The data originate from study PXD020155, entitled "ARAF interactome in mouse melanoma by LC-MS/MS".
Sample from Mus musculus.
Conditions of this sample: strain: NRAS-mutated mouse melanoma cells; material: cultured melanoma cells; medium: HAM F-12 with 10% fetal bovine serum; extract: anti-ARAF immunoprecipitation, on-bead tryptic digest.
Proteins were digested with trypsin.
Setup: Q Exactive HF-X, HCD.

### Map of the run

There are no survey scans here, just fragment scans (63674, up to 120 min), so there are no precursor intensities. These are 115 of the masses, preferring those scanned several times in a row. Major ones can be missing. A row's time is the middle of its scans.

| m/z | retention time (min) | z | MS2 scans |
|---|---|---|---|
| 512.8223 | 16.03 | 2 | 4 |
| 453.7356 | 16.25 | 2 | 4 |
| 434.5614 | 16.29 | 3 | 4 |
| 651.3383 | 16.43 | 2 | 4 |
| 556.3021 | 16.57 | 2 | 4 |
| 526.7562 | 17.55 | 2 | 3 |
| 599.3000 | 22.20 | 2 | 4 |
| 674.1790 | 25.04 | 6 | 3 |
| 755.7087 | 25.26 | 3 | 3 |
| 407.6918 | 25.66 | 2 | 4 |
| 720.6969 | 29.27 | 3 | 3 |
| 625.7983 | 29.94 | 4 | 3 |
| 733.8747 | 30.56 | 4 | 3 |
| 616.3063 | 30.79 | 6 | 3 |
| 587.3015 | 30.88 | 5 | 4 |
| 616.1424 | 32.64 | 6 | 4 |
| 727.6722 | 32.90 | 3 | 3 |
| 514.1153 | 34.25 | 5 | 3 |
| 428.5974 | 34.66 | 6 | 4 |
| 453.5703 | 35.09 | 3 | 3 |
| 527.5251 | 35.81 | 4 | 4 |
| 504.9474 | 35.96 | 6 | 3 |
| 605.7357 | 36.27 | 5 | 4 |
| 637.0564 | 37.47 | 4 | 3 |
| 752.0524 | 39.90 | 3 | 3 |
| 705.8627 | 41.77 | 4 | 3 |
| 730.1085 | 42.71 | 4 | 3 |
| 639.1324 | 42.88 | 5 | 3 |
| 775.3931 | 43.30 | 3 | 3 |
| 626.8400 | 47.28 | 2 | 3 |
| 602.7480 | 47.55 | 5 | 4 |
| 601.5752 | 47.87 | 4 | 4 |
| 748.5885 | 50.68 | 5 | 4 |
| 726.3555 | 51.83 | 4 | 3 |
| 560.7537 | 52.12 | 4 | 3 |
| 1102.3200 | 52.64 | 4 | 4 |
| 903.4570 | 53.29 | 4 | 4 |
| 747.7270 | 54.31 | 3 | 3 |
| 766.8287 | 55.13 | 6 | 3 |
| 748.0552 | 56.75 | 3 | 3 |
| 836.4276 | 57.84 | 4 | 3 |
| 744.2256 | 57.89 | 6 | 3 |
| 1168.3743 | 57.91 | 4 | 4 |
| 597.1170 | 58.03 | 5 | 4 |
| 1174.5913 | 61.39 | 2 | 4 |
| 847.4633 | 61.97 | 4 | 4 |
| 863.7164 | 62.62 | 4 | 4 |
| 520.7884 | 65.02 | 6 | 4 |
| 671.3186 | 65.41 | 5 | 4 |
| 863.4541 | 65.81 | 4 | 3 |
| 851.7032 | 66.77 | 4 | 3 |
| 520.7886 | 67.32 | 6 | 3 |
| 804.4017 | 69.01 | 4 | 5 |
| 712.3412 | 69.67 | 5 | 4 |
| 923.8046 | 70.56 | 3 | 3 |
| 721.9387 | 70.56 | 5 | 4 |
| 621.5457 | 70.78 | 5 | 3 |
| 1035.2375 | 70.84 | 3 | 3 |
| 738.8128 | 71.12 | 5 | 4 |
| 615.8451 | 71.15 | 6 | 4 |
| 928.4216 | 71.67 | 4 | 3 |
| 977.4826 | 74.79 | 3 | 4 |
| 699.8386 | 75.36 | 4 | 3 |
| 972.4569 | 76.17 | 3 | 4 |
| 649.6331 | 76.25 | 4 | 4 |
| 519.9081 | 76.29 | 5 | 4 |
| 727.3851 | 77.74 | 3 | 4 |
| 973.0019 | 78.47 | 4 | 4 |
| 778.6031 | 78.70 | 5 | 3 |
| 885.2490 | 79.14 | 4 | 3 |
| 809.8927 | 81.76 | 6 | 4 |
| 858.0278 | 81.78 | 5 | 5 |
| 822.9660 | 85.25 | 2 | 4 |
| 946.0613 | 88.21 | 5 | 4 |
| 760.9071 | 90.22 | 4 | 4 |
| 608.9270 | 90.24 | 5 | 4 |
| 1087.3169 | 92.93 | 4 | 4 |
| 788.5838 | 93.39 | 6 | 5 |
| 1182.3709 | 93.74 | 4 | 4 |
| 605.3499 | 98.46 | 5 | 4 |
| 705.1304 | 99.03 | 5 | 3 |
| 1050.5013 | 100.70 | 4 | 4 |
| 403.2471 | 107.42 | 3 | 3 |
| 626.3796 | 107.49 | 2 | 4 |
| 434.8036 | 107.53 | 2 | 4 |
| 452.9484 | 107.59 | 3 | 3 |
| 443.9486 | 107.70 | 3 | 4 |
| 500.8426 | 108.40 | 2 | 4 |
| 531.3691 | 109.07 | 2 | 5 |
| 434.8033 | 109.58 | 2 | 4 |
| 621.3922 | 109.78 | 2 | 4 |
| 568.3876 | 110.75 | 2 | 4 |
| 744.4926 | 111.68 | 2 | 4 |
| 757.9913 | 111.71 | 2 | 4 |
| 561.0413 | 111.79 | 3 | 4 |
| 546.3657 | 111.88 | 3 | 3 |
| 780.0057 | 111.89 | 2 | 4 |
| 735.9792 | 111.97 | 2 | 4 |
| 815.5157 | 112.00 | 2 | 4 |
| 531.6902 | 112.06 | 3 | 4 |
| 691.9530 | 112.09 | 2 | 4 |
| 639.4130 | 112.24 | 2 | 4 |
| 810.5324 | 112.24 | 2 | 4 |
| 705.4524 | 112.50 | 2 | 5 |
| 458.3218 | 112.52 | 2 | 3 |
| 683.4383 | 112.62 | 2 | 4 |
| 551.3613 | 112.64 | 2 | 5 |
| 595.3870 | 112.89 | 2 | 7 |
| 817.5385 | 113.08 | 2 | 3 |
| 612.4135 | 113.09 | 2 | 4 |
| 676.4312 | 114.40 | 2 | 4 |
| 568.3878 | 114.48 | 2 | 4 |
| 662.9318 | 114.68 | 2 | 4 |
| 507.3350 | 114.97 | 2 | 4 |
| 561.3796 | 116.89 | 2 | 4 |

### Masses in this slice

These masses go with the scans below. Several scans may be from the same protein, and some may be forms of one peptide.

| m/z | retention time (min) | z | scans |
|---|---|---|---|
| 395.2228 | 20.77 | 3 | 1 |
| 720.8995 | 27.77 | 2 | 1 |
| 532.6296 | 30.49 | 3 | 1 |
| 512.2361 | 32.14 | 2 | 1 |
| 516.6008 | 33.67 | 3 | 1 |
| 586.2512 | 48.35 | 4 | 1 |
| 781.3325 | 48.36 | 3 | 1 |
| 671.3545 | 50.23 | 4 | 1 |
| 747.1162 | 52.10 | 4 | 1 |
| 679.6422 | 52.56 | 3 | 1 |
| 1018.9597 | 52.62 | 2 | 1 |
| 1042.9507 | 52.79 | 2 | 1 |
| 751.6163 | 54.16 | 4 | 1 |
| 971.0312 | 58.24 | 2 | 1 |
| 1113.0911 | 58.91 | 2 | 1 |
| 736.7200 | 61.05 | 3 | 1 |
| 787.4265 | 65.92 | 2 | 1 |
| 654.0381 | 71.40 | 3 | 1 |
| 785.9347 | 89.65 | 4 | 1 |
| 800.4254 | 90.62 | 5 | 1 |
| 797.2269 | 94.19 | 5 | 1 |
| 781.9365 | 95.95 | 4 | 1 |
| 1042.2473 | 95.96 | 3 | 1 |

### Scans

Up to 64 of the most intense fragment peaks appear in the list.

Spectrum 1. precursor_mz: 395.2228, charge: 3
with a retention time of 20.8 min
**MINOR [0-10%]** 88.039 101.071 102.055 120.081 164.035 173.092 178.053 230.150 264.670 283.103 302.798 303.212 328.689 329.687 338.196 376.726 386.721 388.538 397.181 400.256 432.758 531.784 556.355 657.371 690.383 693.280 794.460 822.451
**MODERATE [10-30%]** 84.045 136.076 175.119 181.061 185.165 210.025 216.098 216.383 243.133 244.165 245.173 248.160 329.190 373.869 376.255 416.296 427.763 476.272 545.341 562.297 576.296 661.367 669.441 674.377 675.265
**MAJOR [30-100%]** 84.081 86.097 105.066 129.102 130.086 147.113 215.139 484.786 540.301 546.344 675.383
Ion assignments: 147.113 is y1, 400.256 is y4, 556.355 is y5, 669.441 is y6, 427.763 is y8++, 484.786 is y9++, 216.098 is b2, 129.102 is y1-H2O, 130.086 is y1-NH3, 476.272 is y9-NH3++, 540.301 is y10-NH3++, 84.045 is imm(Q-NH3), 84.081 is imm(K-NH3), 86.097 is imm(L/I), 101.071 is imm(Q)
Call: SQNGQLRGPVK (prob. 0.99)
Protein: Probable ATP-dependent RNA helicase DDX6 (Ddx6, P54823)

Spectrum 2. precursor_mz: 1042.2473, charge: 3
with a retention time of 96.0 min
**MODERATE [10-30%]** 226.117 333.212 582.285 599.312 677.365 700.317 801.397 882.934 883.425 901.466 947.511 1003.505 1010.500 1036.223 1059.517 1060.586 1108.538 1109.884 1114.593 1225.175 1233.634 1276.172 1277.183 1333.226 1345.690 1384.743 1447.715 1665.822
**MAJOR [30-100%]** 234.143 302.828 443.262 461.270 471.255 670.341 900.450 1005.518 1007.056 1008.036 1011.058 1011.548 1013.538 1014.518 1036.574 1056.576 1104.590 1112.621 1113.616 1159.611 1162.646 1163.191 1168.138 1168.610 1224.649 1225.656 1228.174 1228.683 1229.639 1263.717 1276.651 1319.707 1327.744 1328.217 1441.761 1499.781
Ion assignments: 234.143 is y2, 333.212 is y3, 461.270 is y4, 677.365 is y6, 1005.518 is y9, 1104.590 is y10, 1007.056 is y18++, 1056.576 is y19++, 1162.646 is y21++, 1228.174 is y22++, 1263.717 is y23++, 1327.744 is y24++, 471.255 is b4, 599.312 is b5, 670.341 is b6, 801.397 is b7, 900.450 is b8, 1013.538 is b9, 1112.621 is b10, 1011.058 is b18++, 1060.586 is b19++, 1168.138 is b21++, 1276.172 is b23++, 443.262 is y4-H2O, 901.466 is y8-NH3, 226.117 is b2-H2O, 582.285 is b5-NH3, 883.425 is b8-NH3, 1159.611 is b21-NH3++, 1036.223 is p-H2O+++, 1036.574 is p-NH3+++, 1228.683 is y22++ M+1
Call: KDNIQAMVIVPTRELALQVSQICIQVSK (prob. 0.99)
Protein: Probable ATP-dependent RNA helicase DDX6 (Ddx6, P54823)

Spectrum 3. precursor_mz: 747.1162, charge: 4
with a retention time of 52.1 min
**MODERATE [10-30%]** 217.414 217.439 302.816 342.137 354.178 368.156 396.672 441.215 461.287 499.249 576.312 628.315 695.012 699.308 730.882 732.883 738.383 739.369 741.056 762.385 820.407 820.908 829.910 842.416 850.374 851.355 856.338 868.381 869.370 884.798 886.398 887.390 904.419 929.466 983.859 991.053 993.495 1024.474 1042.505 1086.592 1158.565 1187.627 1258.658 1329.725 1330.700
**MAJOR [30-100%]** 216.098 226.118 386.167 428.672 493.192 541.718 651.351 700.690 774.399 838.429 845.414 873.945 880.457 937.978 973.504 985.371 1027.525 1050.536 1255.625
Ion assignments: 461.287 is y3, 576.312 is y4, 845.414 is y7, 973.504 is y8, 1086.592 is y9, 1187.627 is y10, 1258.658 is y11, 1329.725 is y12, 730.882 is y13++, 774.399 is y14++, 838.429 is y15++, 873.945 is y16++, 937.978 is y17++, 1050.536 is y19++, 700.690 is y19+++, 216.098 is b2, 886.398 is b9, 829.910 is y15-NH3++, 929.466 is y17-NH3++, 993.495 is y18-NH3++, 386.167 is b4-H2O, 499.249 is b5-H2O, 868.381 is b9-H2O, 869.370 is b9-NH3, 226.118 is int(PQ), 354.178 is int(PQQ), 699.308 is int(PGDDWK)
Call: NTSTIN[-17.0265]NGTPQQAQSMAATIKPGDDWKK (prob. 0.35); NTSTINN[-17.0265]GTPQQAQSMAATIKPGDDWKK (prob. 0.35)
Protein: Probable ATP-dependent RNA helicase DDX6 (Ddx6, P54823), if the peptide is right

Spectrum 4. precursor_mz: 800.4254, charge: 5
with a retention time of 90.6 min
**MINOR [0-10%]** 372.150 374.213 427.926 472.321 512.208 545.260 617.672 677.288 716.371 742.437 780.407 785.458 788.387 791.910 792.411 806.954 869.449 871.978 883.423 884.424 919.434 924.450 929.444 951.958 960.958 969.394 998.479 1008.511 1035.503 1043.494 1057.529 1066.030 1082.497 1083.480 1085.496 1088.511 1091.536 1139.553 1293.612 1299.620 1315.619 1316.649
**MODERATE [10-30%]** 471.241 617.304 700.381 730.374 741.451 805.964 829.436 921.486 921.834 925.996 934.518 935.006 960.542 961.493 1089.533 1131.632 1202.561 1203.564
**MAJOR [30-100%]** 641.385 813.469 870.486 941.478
Ion assignments: 472.321 is y4, 641.385 is y12++, 427.926 is y12+++, 741.451 is y14++, 805.964 is y15++, 870.486 is y16++, 934.518 is y17++, 1131.632 is y21++, 921.486 is y25+++, 700.381 is b6, 813.469 is b7, 960.542 is b8, 1293.612 is b11, 960.958 is b16++, 1066.030 is b18++, 925.996 is y17-NH3++, 951.958 is b16-H2O++, 1057.529 is b18-NH3++
Call: RELLMGIFEM[+15.9949]GWEKPSPIQEESIPIALSGRDILAR (prob. 0.90)
Protein: Probable ATP-dependent RNA helicase DDX6 (Ddx6, P54823)

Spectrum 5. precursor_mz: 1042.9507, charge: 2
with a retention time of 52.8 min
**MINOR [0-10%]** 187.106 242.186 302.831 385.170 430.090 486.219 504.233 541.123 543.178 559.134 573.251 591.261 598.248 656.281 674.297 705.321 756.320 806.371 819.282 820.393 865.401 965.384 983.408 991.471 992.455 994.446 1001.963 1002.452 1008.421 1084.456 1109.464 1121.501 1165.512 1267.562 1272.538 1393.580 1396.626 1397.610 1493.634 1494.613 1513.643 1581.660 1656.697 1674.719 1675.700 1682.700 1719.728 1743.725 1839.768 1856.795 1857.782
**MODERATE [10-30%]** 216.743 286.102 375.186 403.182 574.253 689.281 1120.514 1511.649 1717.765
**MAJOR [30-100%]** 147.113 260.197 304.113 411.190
Ion assignments: 147.113 is y1, 260.197 is y2, 411.190 is y3, 574.253 is y4, 689.281 is y5, 965.384 is y7, 1393.580 is y11, 1494.613 is y12, 1581.660 is y13, 1682.700 is y14, 304.113 is b3, 403.182 is b4, 504.233 is b5, 591.261 is b6, 820.393 is b8, 991.471 is b10, 1120.514 is b11, 1267.562 is b12, 1396.626 is b13, 1511.649 is b14, 756.320 is b14++, 1674.719 is b15, 242.186 is y2-H2O, 983.408 is y17-H2O++, 286.102 is b3-H2O, 385.170 is b4-H2O, 486.219 is b5-H2O, 573.251 is b6-H2O, 674.297 is b7-H2O, 1493.634 is b14-H2O, 1656.697 is b15-H2O, 375.186 is a4, 430.090 is int(DYC[+47.9847]), 543.178 is int(DYC[+47.9847]L), 559.134 is int(EDYC[+47.9847])
Call: TSDVTSTKGNEFEDYC[+47.9847]LK (prob. 0.90)
Protein: Probable ATP-dependent RNA helicase DDX6 (Ddx6, P54823)

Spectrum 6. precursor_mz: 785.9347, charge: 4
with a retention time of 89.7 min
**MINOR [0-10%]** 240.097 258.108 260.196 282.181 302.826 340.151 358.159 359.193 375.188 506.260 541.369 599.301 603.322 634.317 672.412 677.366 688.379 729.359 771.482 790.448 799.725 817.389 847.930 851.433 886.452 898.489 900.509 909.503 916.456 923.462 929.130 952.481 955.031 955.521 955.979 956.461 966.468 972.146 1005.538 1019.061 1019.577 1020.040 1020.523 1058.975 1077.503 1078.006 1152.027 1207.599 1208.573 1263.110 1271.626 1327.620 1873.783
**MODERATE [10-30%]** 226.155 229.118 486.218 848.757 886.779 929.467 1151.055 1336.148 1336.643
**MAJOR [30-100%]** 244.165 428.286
Compared with scan 2, this peptide measures about 15.99 Da heavier. Shared peaks include that scan's y6 and y9. Shifted by that mass, divided by the ion's charge: that scan's b7 to 817.389, b8 to 916.456, b18++ to 1019.061.
Ion assignments: 677.366 is y6, 790.448 is y7, 1005.538 is y9, 817.389 is b7, 916.456 is b8, 898.489 is b16++, 955.031 is b17++, 1019.061 is b18++
Call: KDNIQAM[+15.9949]VIVPTRELALQVSQICIQVSK (prob. 0.90)
Protein: Probable ATP-dependent RNA helicase DDX6 (Ddx6, P54823)

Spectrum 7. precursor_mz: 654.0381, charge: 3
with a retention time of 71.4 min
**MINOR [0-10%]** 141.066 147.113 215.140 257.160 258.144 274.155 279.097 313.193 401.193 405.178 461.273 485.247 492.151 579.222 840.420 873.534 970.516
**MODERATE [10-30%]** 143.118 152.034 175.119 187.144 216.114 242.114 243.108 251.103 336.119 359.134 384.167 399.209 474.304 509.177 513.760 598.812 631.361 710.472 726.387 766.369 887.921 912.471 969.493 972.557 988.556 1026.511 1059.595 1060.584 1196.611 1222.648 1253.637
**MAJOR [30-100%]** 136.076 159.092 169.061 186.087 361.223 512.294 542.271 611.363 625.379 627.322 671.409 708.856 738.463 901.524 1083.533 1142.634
Ion assignments: 147.113 is y1, 461.273 is y4, 671.409 is y6, 972.557 is y9, 1222.648 is y11, 399.209 is b3, 512.294 is b4, 625.379 is b5, 313.193 is b5++, 738.463 is b6, 901.524 is b7, 988.556 is b8, 1059.595 is b9, 1142.634 is b10, 257.160 is y2-H2O, 258.144 is y2-NH3, 361.223 is b6-NH3++, 710.472 is a6, 873.534 is a7, 242.114 is int(SAT[-18.0106]), 405.178 is int(YSAT[-18.0106]), 136.076 is imm(Y)
Call: NRQILLYSAT[-18.0106]FPLSVQK (prob. 0.80); NRQILLYS[-18.0106]ATFPLSVQK (prob. 0.05)
Protein: Probable ATP-dependent RNA helicase DDX6 (Ddx6, P54823)

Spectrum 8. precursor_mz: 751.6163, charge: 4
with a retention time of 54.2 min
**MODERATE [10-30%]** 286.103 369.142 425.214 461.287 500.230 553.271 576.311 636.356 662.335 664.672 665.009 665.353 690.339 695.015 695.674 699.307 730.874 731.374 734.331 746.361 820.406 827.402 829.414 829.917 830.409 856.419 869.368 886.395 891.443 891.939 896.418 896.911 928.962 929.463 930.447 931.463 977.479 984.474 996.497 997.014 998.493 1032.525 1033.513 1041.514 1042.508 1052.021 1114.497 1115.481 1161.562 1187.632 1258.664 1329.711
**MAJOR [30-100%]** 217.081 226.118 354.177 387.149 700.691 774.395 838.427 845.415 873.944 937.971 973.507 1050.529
Ion assignments: 461.287 is y3, 576.311 is y4, 845.415 is y7, 973.507 is y8, 1187.632 is y10, 1258.664 is y11, 1329.711 is y12, 665.353 is y12++, 730.874 is y13++, 774.395 is y14++, 838.427 is y15++, 873.944 is y16++, 937.971 is y17++, 1050.529 is y19++, 700.691 is y19+++, 829.414 is y23+++, 217.081 is b2, 827.402 is y7-H2O, 829.917 is y15-NH3++, 928.962 is y17-H2O++, 929.463 is y17-NH3++, 1041.514 is y19-H2O++, 286.103 is b3-H2O, 387.149 is b4-H2O, 500.230 is b5-H2O, 886.395 is b9-H2O, 226.118 is int(PQ), 354.177 is int(PQQ), 425.214 is int(PQQA), 553.271 is int(PQQAQ), 699.307 is int(PGDDWK), 731.374 is y13++ M+1
Call: N[+0.9840]TSTINNGTPQQAQSMAATIKPGDDWKK (prob. 0.95)
Protein: Probable ATP-dependent RNA helicase DDX6 (Ddx6, P54823)

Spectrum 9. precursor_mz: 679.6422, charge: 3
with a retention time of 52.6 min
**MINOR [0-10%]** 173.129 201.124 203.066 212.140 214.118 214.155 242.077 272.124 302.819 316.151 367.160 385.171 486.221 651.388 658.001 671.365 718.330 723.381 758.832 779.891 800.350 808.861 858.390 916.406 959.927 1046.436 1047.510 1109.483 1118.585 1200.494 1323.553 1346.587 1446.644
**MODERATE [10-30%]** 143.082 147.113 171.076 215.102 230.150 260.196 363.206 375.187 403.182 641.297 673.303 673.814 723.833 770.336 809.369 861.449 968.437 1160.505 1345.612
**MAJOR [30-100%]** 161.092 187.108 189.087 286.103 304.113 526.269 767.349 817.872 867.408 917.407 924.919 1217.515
Against scan 5, this peptide measures about 47.98 Da lighter. Shared peaks include that scan's b3, b4, y1 and y2. Moved by the same mass: that scan's y3 to 363.206, y4 to 526.269, y5 to 641.297, y7 to 917.407, y11 to 1345.612.
Ion assignments: 147.113 is y1, 260.196 is y2, 363.206 is y3, 526.269 is y4, 641.297 is y5, 770.336 is y6, 917.407 is y7, 1217.515 is y10, 1345.612 is y11, 673.303 is y11++, 1446.644 is y12, 723.833 is y12++, 767.349 is y13++, 817.872 is y14++, 867.408 is y15++, 924.919 is y16++, 968.437 is y17++, 189.087 is b2, 304.113 is b3, 403.182 is b4, 1200.494 is y10-NH3, 758.832 is y13-NH3++, 808.861 is y14-H2O++, 916.406 is y16-NH3++, 959.927 is y17-NH3++, 171.076 is b2-H2O, 286.103 is b3-H2O, 385.171 is b4-H2O, 486.221 is b5-H2O, 161.092 is a2, 375.187 is a4, 173.129 is int(VT-CO), 187.108 is int(DV-CO), 201.124 is int(VT), 203.066 is int(SD), 212.140 is int(TK-H2O), 215.102 is int(DV), 230.150 is int(TK), 316.151 is int(DVT), 809.369 is y14-H2O++ M+1
Call: TSDVTSTKGNEFEDYCLK (prob. 0.99)
Protein: Probable ATP-dependent RNA helicase DDX6 (Ddx6, P54823)

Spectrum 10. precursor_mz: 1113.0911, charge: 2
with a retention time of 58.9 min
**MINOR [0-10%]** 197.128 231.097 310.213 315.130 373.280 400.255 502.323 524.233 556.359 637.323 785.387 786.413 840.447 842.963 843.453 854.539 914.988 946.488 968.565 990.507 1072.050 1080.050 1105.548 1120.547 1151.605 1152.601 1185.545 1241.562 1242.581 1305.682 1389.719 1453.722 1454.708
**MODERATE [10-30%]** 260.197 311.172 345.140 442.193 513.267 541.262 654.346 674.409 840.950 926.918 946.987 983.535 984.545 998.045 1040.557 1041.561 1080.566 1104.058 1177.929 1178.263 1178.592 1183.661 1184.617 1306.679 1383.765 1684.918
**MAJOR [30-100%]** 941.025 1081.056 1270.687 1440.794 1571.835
Ion assignments: 400.255 is y4, 556.359 is y5, 968.565 is y9, 1183.661 is y11, 1270.687 is y12, 1383.765 is y13, 1440.794 is y14, 1571.835 is y15, 786.413 is y15++, 1684.918 is y16, 842.963 is y16++, 941.025 is y18++, 998.045 is y19++, 231.097 is b2, 345.140 is b3, 442.193 is b4, 541.262 is b5, 654.346 is b6, 785.387 is b7, 990.507 is b19++, 524.233 is b5-NH3, 637.323 is b6-NH3, 513.267 is a5, 197.128 is int(PV), 310.213 is int(PVI), 311.172 is int(NPV)
Call: TENPVIMGLSSQNGQLRGPVK (prob. 0.99)
Protein: Probable ATP-dependent RNA helicase DDX6 (Ddx6, P54823)
Further peaks fit a co-eluting peptide: GSTSPDLLM[+15.9949]HQGPPDTAEIIK (2+, m/z 1112.05): 260.197 is y2, 373.280 is y3, 502.323 is y4, 674.409 is y6, 983.535 is y9, 1040.557 is y10, 1305.682 is y12

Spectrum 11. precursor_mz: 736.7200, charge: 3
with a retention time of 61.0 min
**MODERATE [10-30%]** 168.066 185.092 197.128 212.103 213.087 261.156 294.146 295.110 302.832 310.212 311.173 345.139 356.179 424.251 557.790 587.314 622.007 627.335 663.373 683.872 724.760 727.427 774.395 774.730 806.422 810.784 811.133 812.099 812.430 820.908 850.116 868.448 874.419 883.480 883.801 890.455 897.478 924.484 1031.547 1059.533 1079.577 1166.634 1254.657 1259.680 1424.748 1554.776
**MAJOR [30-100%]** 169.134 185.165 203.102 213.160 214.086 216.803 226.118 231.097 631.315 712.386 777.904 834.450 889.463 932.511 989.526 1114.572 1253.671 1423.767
Ion assignments: 1079.577 is y10, 1166.634 is y11, 1253.671 is y12, 627.335 is y12++, 683.872 is y13++, 1423.767 is y14, 712.386 is y14++, 1554.776 is y15, 777.904 is y15++, 834.450 is y16++, 932.511 is y18++, 622.007 is y18+++, 989.526 is y19++, 231.097 is b2, 345.139 is b3, 213.087 is b2-H2O, 203.102 is a2, 169.134 is int(PV-CO), 185.165 is int(VI-CO), 197.128 is int(PV), 212.103 is int(NP), 213.160 is int(VI), 310.212 is int(PVI), 311.173 is int(NPV), 424.251 is int(NPVI)
Call: TENPVIMGLSSQN[-17.0265]GQLRGPVK (prob. 0.20); TENPVIMGLSSQ[-17.0265]NGQLRGPVK (prob. 0.10); TENPVIMGLSSQNGQ[-17.0265]LRGPVK (prob. 0.10)
Protein: Probable ATP-dependent RNA helicase DDX6 (Ddx6, P54823), if the peptide is right

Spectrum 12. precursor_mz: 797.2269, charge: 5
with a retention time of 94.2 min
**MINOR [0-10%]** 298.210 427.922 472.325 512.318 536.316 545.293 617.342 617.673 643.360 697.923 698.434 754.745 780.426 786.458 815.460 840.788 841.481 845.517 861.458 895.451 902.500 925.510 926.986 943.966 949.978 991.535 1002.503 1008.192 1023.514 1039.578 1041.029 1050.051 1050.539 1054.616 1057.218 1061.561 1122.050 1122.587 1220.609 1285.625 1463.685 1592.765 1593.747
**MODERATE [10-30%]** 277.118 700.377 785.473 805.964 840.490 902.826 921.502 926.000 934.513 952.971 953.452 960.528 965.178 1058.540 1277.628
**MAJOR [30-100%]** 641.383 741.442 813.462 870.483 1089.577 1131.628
Relative to scan 4, this peptide measures about 15.99 Da lighter. Recurring here: that scan's y12++, y12+++, y14++, y15++, y16++, y17++, y21++ and y25+++. Moved by the same mass, divided by the ion's charge: that scan's b11 to 1277.628, b16++ to 952.971.
Ion assignments: 472.325 is y4, 536.316 is y10++, 641.383 is y12++, 427.922 is y12+++, 697.923 is y13++, 741.442 is y14++, 805.964 is y15++, 870.483 is y16++, 934.513 is y17++, 1039.578 is y19++, 1131.628 is y21++, 754.745 is y21+++, 902.500 is y24+++, 921.502 is y25+++, 965.178 is y26+++, 1008.192 is y27+++, 1057.218 is y28+++, 512.318 is b4, 643.360 is b5, 700.377 is b6, 813.462 is b7, 960.528 is b8, 1089.577 is b9, 545.293 is b9++, 1220.609 is b10, 1277.628 is b11, 1592.765 is b13, 952.971 is b16++, 1122.050 is b19++, 1061.561 is b28+++, 1054.616 is y10-NH3, 925.510 is y17-H2O++, 926.000 is y17-NH3++, 943.966 is b16-H2O++, 1285.625 is b22-H2O++, 785.473 is a7, 277.118 is int(FE), 298.210 is int(IAL)
Call: RELLMGIFEMGWEKPSPIQEESIPIALSGRDILAR (prob. 0.99)
Protein: Probable ATP-dependent RNA helicase DDX6 (Ddx6, P54823)

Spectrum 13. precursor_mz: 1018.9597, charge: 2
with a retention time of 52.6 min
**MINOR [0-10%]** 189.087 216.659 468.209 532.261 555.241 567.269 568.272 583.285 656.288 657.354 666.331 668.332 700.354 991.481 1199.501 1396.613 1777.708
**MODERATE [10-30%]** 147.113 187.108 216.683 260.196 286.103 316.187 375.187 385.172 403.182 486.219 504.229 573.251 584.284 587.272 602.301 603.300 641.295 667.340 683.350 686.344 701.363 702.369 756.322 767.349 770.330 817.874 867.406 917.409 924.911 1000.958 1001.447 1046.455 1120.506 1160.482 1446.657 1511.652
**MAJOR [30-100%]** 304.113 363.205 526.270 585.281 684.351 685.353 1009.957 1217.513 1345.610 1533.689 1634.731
Same neutral mass as scan 9, at another charge and at about the same time. The peaks in common include scan 9's y7, y10, y11, y12, y13++, y14++, y15++ and y16++.
Ion assignments: 147.113 is y1, 260.196 is y2, 363.205 is y3, 526.270 is y4, 641.295 is y5, 770.330 is y6, 917.409 is y7, 1046.455 is y8, 1160.482 is y9, 1217.513 is y10, 1345.610 is y11, 1446.657 is y12, 1533.689 is y13, 767.349 is y13++, 1634.731 is y14, 817.874 is y14++, 867.406 is y15++, 924.911 is y16++, 189.087 is b2, 304.113 is b3, 403.182 is b4, 504.229 is b5, 991.481 is b10, 1120.506 is b11, 1396.613 is b13, 1511.652 is b14, 756.322 is b14++, 1777.708 is b16, 1199.501 is y10-H2O, 286.103 is b3-H2O, 385.172 is b4-H2O, 486.219 is b5-H2O, 573.251 is b6-H2O, 375.187 is a4, 1009.957 is p-H2O++
Call: TSDVTSTKGNEFEDYCLK (prob. 0.99)
Protein: Probable ATP-dependent RNA helicase DDX6 (Ddx6, P54823)

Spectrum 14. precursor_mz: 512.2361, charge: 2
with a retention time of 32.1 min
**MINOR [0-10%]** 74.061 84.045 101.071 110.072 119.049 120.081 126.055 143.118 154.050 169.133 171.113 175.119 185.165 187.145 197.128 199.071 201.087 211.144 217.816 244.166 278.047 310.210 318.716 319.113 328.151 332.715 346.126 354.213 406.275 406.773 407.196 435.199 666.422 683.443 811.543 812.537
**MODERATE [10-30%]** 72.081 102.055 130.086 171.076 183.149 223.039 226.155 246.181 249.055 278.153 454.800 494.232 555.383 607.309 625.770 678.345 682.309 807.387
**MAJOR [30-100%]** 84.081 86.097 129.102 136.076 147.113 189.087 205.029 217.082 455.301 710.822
Ion assignments: 147.113 is y1, 278.153 is y2, 407.196 is y3, 494.232 is y4, 607.309 is y5, 678.345 is y6, 807.387 is y7, 217.082 is b2, 346.126 is b3, 129.102 is y1-H2O, 130.086 is y1-NH3, 199.071 is b2-H2O, 189.087 is a2, 84.045 is imm(E-H2O), 84.081 is imm(K-NH3), 86.097 is imm(L/I), 102.055 is imm(E)
Call: SEEALSEMK (prob. 0.99)
Protein: Ankycorbin (Rai14, Q9EP71)

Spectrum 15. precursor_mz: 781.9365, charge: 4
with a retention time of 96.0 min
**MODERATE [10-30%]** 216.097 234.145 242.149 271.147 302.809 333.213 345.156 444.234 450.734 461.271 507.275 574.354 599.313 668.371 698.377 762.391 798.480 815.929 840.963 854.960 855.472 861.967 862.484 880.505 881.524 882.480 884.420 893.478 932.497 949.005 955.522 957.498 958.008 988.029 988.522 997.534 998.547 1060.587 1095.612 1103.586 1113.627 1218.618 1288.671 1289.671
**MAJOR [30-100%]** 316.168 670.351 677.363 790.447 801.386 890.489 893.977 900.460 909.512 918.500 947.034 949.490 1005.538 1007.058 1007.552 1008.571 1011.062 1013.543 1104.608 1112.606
The same neutral mass as scan 2, in a different charge state and at about the same time. Recurring here: scan 2's b19++, y2, y3, y4, y6, y9, y10 and y18++.
Ion assignments: 234.145 is y2, 333.213 is y3, 461.271 is y4, 574.354 is y5, 677.363 is y6, 790.447 is y7, 918.500 is y8, 1005.538 is y9, 1104.608 is y10, 1007.058 is y18++, 599.313 is b5, 670.351 is b6, 801.386 is b7, 900.460 is b8, 450.734 is b8++, 1013.543 is b9, 507.275 is b9++, 1112.606 is b10, 890.489 is b16++, 947.034 is b17++, 1011.062 is b18++, 1060.587 is b19++, 988.522 is y9-NH3, 998.547 is y18-NH3++, 216.097 is int(SQ), 242.149 is int(IQ), 345.156 is int(QIC), 668.371 is int(PTRELA), 1007.552 is y18++ M+1
Call: KDNIQAMVIVPTRELALQVSQICIQVSK (prob. 0.99)
Protein: Probable ATP-dependent RNA helicase DDX6 (Ddx6, P54823)

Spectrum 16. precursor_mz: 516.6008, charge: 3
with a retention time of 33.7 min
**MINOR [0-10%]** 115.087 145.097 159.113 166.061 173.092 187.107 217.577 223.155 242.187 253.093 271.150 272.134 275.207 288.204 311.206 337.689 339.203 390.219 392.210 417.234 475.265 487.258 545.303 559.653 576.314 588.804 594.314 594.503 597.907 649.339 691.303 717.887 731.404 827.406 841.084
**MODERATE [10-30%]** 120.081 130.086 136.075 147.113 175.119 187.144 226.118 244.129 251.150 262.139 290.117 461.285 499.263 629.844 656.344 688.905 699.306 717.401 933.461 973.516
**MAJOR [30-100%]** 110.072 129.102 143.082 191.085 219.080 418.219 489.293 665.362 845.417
Against scan 8, this peptide measures about 1455.66 Da lighter. Shared peaks include scan 8's y3, y4, y7, y8 and y12++.
Ion assignments: 147.113 is y1, 275.207 is y2, 461.285 is y3, 576.314 is y4, 845.417 is y7, 973.516 is y8, 487.258 is y8++, 629.844 is y11++, 665.362 is y12++, 219.080 is b2, 290.117 is b3, 129.102 is y1-H2O, 130.086 is y1-NH3, 827.406 is y7-H2O, 392.210 is b8-NH3++, 191.085 is a2, 226.118 is int(AAT-H2O), 244.129 is int(AAT), 699.306 is int(PGDDWK)
Call: SMAATIKPGDDWKK (prob. 0.99)
Protein: Probable ATP-dependent RNA helicase DDX6 (Ddx6, P54823)

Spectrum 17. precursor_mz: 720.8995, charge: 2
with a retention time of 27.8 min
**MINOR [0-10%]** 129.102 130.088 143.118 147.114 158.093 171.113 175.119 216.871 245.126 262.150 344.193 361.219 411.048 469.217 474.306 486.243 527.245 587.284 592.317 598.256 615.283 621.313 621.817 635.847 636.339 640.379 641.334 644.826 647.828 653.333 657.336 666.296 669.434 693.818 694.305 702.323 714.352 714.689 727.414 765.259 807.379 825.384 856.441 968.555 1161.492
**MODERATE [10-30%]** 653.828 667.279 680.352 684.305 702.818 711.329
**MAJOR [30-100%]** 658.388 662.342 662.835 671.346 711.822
Ion assignments: 147.114 is y1, 669.434 is y6, 968.555 is y9, 635.847 is y12++, 171.113 is b2, 587.284 is b6, 129.102 is y1-H2O, 130.088 is y1-NH3, 143.118 is a2
Call: GLSSQNGQLRGPVK (prob. 0.35)
Protein: Probable ATP-dependent RNA helicase DDX6 (Ddx6, P54823), if the peptide is right

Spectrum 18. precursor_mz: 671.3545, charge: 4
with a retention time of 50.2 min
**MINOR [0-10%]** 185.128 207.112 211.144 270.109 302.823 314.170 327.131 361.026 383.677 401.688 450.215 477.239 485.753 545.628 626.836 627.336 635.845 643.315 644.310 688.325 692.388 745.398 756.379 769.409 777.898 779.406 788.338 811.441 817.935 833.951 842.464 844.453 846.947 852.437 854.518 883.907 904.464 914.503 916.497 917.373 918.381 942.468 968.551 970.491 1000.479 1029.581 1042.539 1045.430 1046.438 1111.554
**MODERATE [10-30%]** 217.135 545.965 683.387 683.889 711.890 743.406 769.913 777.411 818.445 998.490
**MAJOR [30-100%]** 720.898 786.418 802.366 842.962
Compared with scan 10, the neutral mass is about 457.22 Da heavier. The peaks in common include that scan's y9, y15++ and y16++. Moved by the same mass: scan 10's b2 to 688.325 (b6 here), b3 to 802.366 (b7 here), b5 to 998.490 (b9 here).
Ion assignments: 854.518 is y8, 968.551 is y9, 635.845 is y12++, 692.388 is y13++, 720.898 is y14++, 786.418 is y15++, 842.962 is y16++, 688.325 is b6, 802.366 is b7, 401.688 is b7++, 450.215 is b8++, 998.490 is b9, 626.836 is y12-H2O++, 627.336 is y12-NH3++, 683.387 is y13-H2O++, 711.890 is y14-H2O++, 777.411 is y15-H2O++, 777.898 is y15-NH3++, 833.951 is y16-H2O++, 970.491 is a9, 683.889 is y13-H2O++ M+1
Call: [+42.0106]-STARTENPVIMGLSSQNGQLRGPVK (prob. 0.90)
Protein: Probable ATP-dependent RNA helicase DDX6 (Ddx6, P54823)

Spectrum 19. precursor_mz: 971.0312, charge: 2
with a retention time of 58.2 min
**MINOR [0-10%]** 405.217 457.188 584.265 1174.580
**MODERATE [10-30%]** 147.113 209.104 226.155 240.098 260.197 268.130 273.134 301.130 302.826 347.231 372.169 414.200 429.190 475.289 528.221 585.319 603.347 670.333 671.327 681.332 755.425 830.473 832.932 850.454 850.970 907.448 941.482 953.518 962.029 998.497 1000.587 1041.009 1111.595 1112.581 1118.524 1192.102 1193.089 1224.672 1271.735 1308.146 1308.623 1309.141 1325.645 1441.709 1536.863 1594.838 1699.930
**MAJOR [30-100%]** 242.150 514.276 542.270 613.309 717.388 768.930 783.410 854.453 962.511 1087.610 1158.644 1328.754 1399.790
Ion assignments: 147.113 is y1, 260.197 is y2, 347.231 is y3, 475.289 is y4, 603.347 is y5, 717.388 is y6, 830.473 is y7, 1000.587 is y9, 1087.610 is y10, 1158.644 is y11, 1271.735 is y12, 1328.754 is y13, 1399.790 is y14, 1536.863 is y15, 768.930 is y15++, 1699.930 is y16, 850.454 is y16++, 242.150 is b2, 405.217 is b3, 542.270 is b4, 613.309 is b5, 670.333 is b6, 783.410 is b7, 854.453 is b8, 941.482 is b9, 998.497 is b10, 1111.595 is b11, 1224.672 is b12, 1594.838 is b15, 832.932 is b16-NH3++, 514.276 is a4, 585.319 is a5, 755.425 is a7, 962.029 is p-H2O++, 962.511 is p-NH3++, 209.104 is int(HA), 273.134 is int(YH-CO), 301.130 is int(YH), 372.169 is int(YHA), 429.190 is int(QYH)
Call: LQYHAGLASGLLNQQSLK (prob. 0.99)
Protein: Mediator of RNA polymerase II transcription subunit 27 (Med27, Q9DB40)

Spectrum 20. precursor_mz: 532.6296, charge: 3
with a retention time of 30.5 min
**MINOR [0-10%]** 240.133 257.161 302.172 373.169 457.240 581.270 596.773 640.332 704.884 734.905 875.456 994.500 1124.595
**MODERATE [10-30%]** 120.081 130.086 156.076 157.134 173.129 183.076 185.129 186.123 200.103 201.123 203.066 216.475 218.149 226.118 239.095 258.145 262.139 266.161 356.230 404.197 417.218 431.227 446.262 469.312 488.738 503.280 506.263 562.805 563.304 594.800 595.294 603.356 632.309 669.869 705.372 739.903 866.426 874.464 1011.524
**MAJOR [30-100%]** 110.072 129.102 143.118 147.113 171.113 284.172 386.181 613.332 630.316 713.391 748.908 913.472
Ion assignments: 147.113 is y1, 262.139 is y2, 503.280 is y4, 874.464 is y7, 1011.524 is y8, 506.263 is y8++, 1124.595 is y9, 562.805 is y9++, 613.332 is y10++, 669.869 is y11++, 713.391 is y12++, 748.908 is y13++, 171.113 is b2, 258.145 is b3, 129.102 is y1-H2O, 130.086 is y1-NH3, 373.169 is y3-NH3, 994.500 is y8-NH3, 704.884 is y12-NH3++, 739.903 is y13-H2O++, 240.133 is b3-H2O, 143.118 is a2, 173.129 is int(SL-CO), 201.123 is int(SL), 302.172 is int(SLT), 110.072 is imm(H), 563.304 is y9++ M+1
Call: VASLTLHNKELQDK (prob. 0.99)
Protein: Ankycorbin (Rai14, Q9EP71)

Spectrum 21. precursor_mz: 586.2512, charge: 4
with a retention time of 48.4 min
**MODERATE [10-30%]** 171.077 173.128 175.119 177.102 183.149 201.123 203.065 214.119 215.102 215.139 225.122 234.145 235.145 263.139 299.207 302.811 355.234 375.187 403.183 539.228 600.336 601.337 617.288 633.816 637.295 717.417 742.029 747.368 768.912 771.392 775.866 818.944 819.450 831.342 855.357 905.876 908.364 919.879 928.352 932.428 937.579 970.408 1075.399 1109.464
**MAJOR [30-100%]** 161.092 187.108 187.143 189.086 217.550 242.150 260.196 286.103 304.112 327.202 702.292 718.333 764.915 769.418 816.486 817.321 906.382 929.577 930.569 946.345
Ion assignments: 260.196 is y2, 831.342 is y4, 1075.399 is y6, 919.879 is y13++, 970.408 is y14++, 539.228 is y16++++, 189.086 is b2, 304.112 is b3, 403.183 is b4, 928.352 is y5-H2O, 817.321 is y11-NH3++, 171.077 is b2-H2O, 286.103 is b3-H2O, 161.092 is a2, 375.187 is a4
Call: TSDVTSTKGNEFEDYC[+305.0682]LK (prob. 0.40)
Protein: Probable ATP-dependent RNA helicase DDX6 (Ddx6, P54823), if the peptide is right

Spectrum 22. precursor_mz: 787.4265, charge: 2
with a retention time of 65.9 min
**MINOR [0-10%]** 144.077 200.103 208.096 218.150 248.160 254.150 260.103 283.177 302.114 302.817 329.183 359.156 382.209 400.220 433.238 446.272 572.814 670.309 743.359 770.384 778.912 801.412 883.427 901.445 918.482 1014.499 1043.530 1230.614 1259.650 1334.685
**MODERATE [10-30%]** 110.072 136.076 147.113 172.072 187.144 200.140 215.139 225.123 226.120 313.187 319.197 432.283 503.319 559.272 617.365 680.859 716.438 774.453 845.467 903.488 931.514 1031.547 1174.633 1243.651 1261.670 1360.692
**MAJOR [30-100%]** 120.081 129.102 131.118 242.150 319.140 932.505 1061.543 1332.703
Ion assignments: 147.113 is y1, 248.160 is y2, 319.197 is y3, 432.283 is y4, 503.319 is y5, 617.365 is y6, 716.438 is y7, 845.467 is y8, 932.505 is y9, 1061.543 is y10, 1174.633 is y11, 1261.670 is y12, 1332.703 is y13, 242.150 is b2, 313.187 is b3, 400.220 is b4, 129.102 is y1-H2O, 1043.530 is y10-H2O, 1243.651 is y12-H2O, 225.123 is b2-NH3, 382.209 is b4-H2O, 778.912 is p-NH3++
Call: LQASLESEVNALATK (prob. 0.99)
Protein: Ankycorbin (Rai14, Q9EP71)

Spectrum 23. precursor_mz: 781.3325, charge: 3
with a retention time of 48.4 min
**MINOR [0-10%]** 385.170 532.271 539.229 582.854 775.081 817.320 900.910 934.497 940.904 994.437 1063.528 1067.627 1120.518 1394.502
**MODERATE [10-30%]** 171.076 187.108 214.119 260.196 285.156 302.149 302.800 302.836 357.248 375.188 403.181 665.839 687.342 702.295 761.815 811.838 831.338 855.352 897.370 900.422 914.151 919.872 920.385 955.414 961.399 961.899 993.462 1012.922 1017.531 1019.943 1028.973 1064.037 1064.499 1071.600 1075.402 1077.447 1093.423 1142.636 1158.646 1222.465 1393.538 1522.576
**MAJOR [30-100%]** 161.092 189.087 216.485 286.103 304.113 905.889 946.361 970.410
Relative to scan 13, this peptide measures about 305.07 Da heavier. Recurring here: that scan's b2, b3, b4, b11 and y2. Moved by the same mass: that scan's y4 to 831.338, y5 to 946.361, y6 to 1075.402, y7 to 1222.465, y10 to 1522.576.
Ion assignments: 260.196 is y2, 831.338 is y4, 946.361 is y5, 1075.402 is y6, 1222.465 is y7, 1522.576 is y10, 919.872 is y13++, 970.410 is y14++, 1019.943 is y15++, 1077.447 is y16++, 189.087 is b2, 304.113 is b3, 403.181 is b4, 1120.518 is b11, 817.320 is y11-NH3++, 961.399 is y14-H2O++, 961.899 is y14-NH3++, 171.076 is b2-H2O, 286.103 is b3-H2O, 385.170 is b4-H2O, 161.092 is a2, 375.188 is a4
Call: TSDVTSTKGNEFEDYC[+305.0682]LK (prob. 0.90)
Protein: Probable ATP-dependent RNA helicase DDX6 (Ddx6, P54823)

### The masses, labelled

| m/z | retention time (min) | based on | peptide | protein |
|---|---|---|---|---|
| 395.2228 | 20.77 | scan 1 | SQNGQLRGPVK | Ddx6 |
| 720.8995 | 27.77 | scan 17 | GLSSQNGQLRGPVK (only a guess) | Ddx6, if the peptide is right |
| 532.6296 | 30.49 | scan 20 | VASLTLHNKELQDK | Rai14 |
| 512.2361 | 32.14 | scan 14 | SEEALSEMK | Rai14 |
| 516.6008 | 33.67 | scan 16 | SMAATIKPGDDWKK | Ddx6 |
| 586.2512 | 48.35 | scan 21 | TSDVTSTKGNEFEDYC[+305.0682]LK (only a guess) | Ddx6, if the peptide is right |
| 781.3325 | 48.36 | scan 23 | TSDVTSTKGNEFEDYC[+305.0682]LK | Ddx6 |
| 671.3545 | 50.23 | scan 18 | [+42.0106]-STARTENPVIMGLSSQNGQLRGPVK | Ddx6 |
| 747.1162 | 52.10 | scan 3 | NTSTIN[-17.0265]NGTPQQAQSMAATIKPGDDWKK (only a guess) | Ddx6, if the peptide is right |
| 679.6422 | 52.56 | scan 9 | TSDVTSTKGNEFEDYCLK | Ddx6 |
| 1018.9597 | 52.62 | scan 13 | TSDVTSTKGNEFEDYCLK | Ddx6 |
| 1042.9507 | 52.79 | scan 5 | TSDVTSTKGNEFEDYC[+47.9847]LK | Ddx6 |
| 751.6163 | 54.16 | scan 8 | N[+0.9840]TSTINNGTPQQAQSMAATIKPGDDWKK | Ddx6 |
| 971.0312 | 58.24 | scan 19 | LQYHAGLASGLLNQQSLK | Med27 |
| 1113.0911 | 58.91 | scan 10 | TENPVIMGLSSQNGQLRGPVK | Ddx6 |
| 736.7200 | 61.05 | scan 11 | TENPVIMGLSSQN[-17.0265]GQLRGPVK (only a guess) | Ddx6, if the peptide is right |
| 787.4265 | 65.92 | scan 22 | LQASLESEVNALATK | Rai14 |
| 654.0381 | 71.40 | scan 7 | NRQILLYSAT[-18.0106]FPLSVQK (site uncertain) | Ddx6 |
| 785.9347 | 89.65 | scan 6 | KDNIQAM[+15.9949]VIVPTRELALQVSQICIQVSK | Ddx6 |
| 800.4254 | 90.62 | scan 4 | RELLMGIFEM[+15.9949]GWEKPSPIQEESIPIALSGRDILAR | Ddx6 |
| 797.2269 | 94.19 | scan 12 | RELLMGIFEMGWEKPSPIQEESIPIALSGRDILAR | Ddx6 |
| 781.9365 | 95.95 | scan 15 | KDNIQAMVIVPTRELALQVSQICIQVSK | Ddx6 |
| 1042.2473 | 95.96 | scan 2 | KDNIQAMVIVPTRELALQVSQICIQVSK | Ddx6 |

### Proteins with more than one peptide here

- Scans 1, 2, 4, 5, 6, 7, 8, 9, 10, 12, 13, 15, 16, 18 and 23: 9 peptides of Probable ATP-dependent RNA helicase DDX6 (Ddx6, P54823). These scans cover residues 2-26, 47-74, 87-139, 162-189 and 270-286 of its 483 residues. Scans 3, 11, 17 and 21 may belong here too.
- Scans 14, 20 and 22: 3 peptides of Ankycorbin (Rai14, Q9EP71). These scans cover residues 356-369, 694-702 and 791-805 of its 979 residues.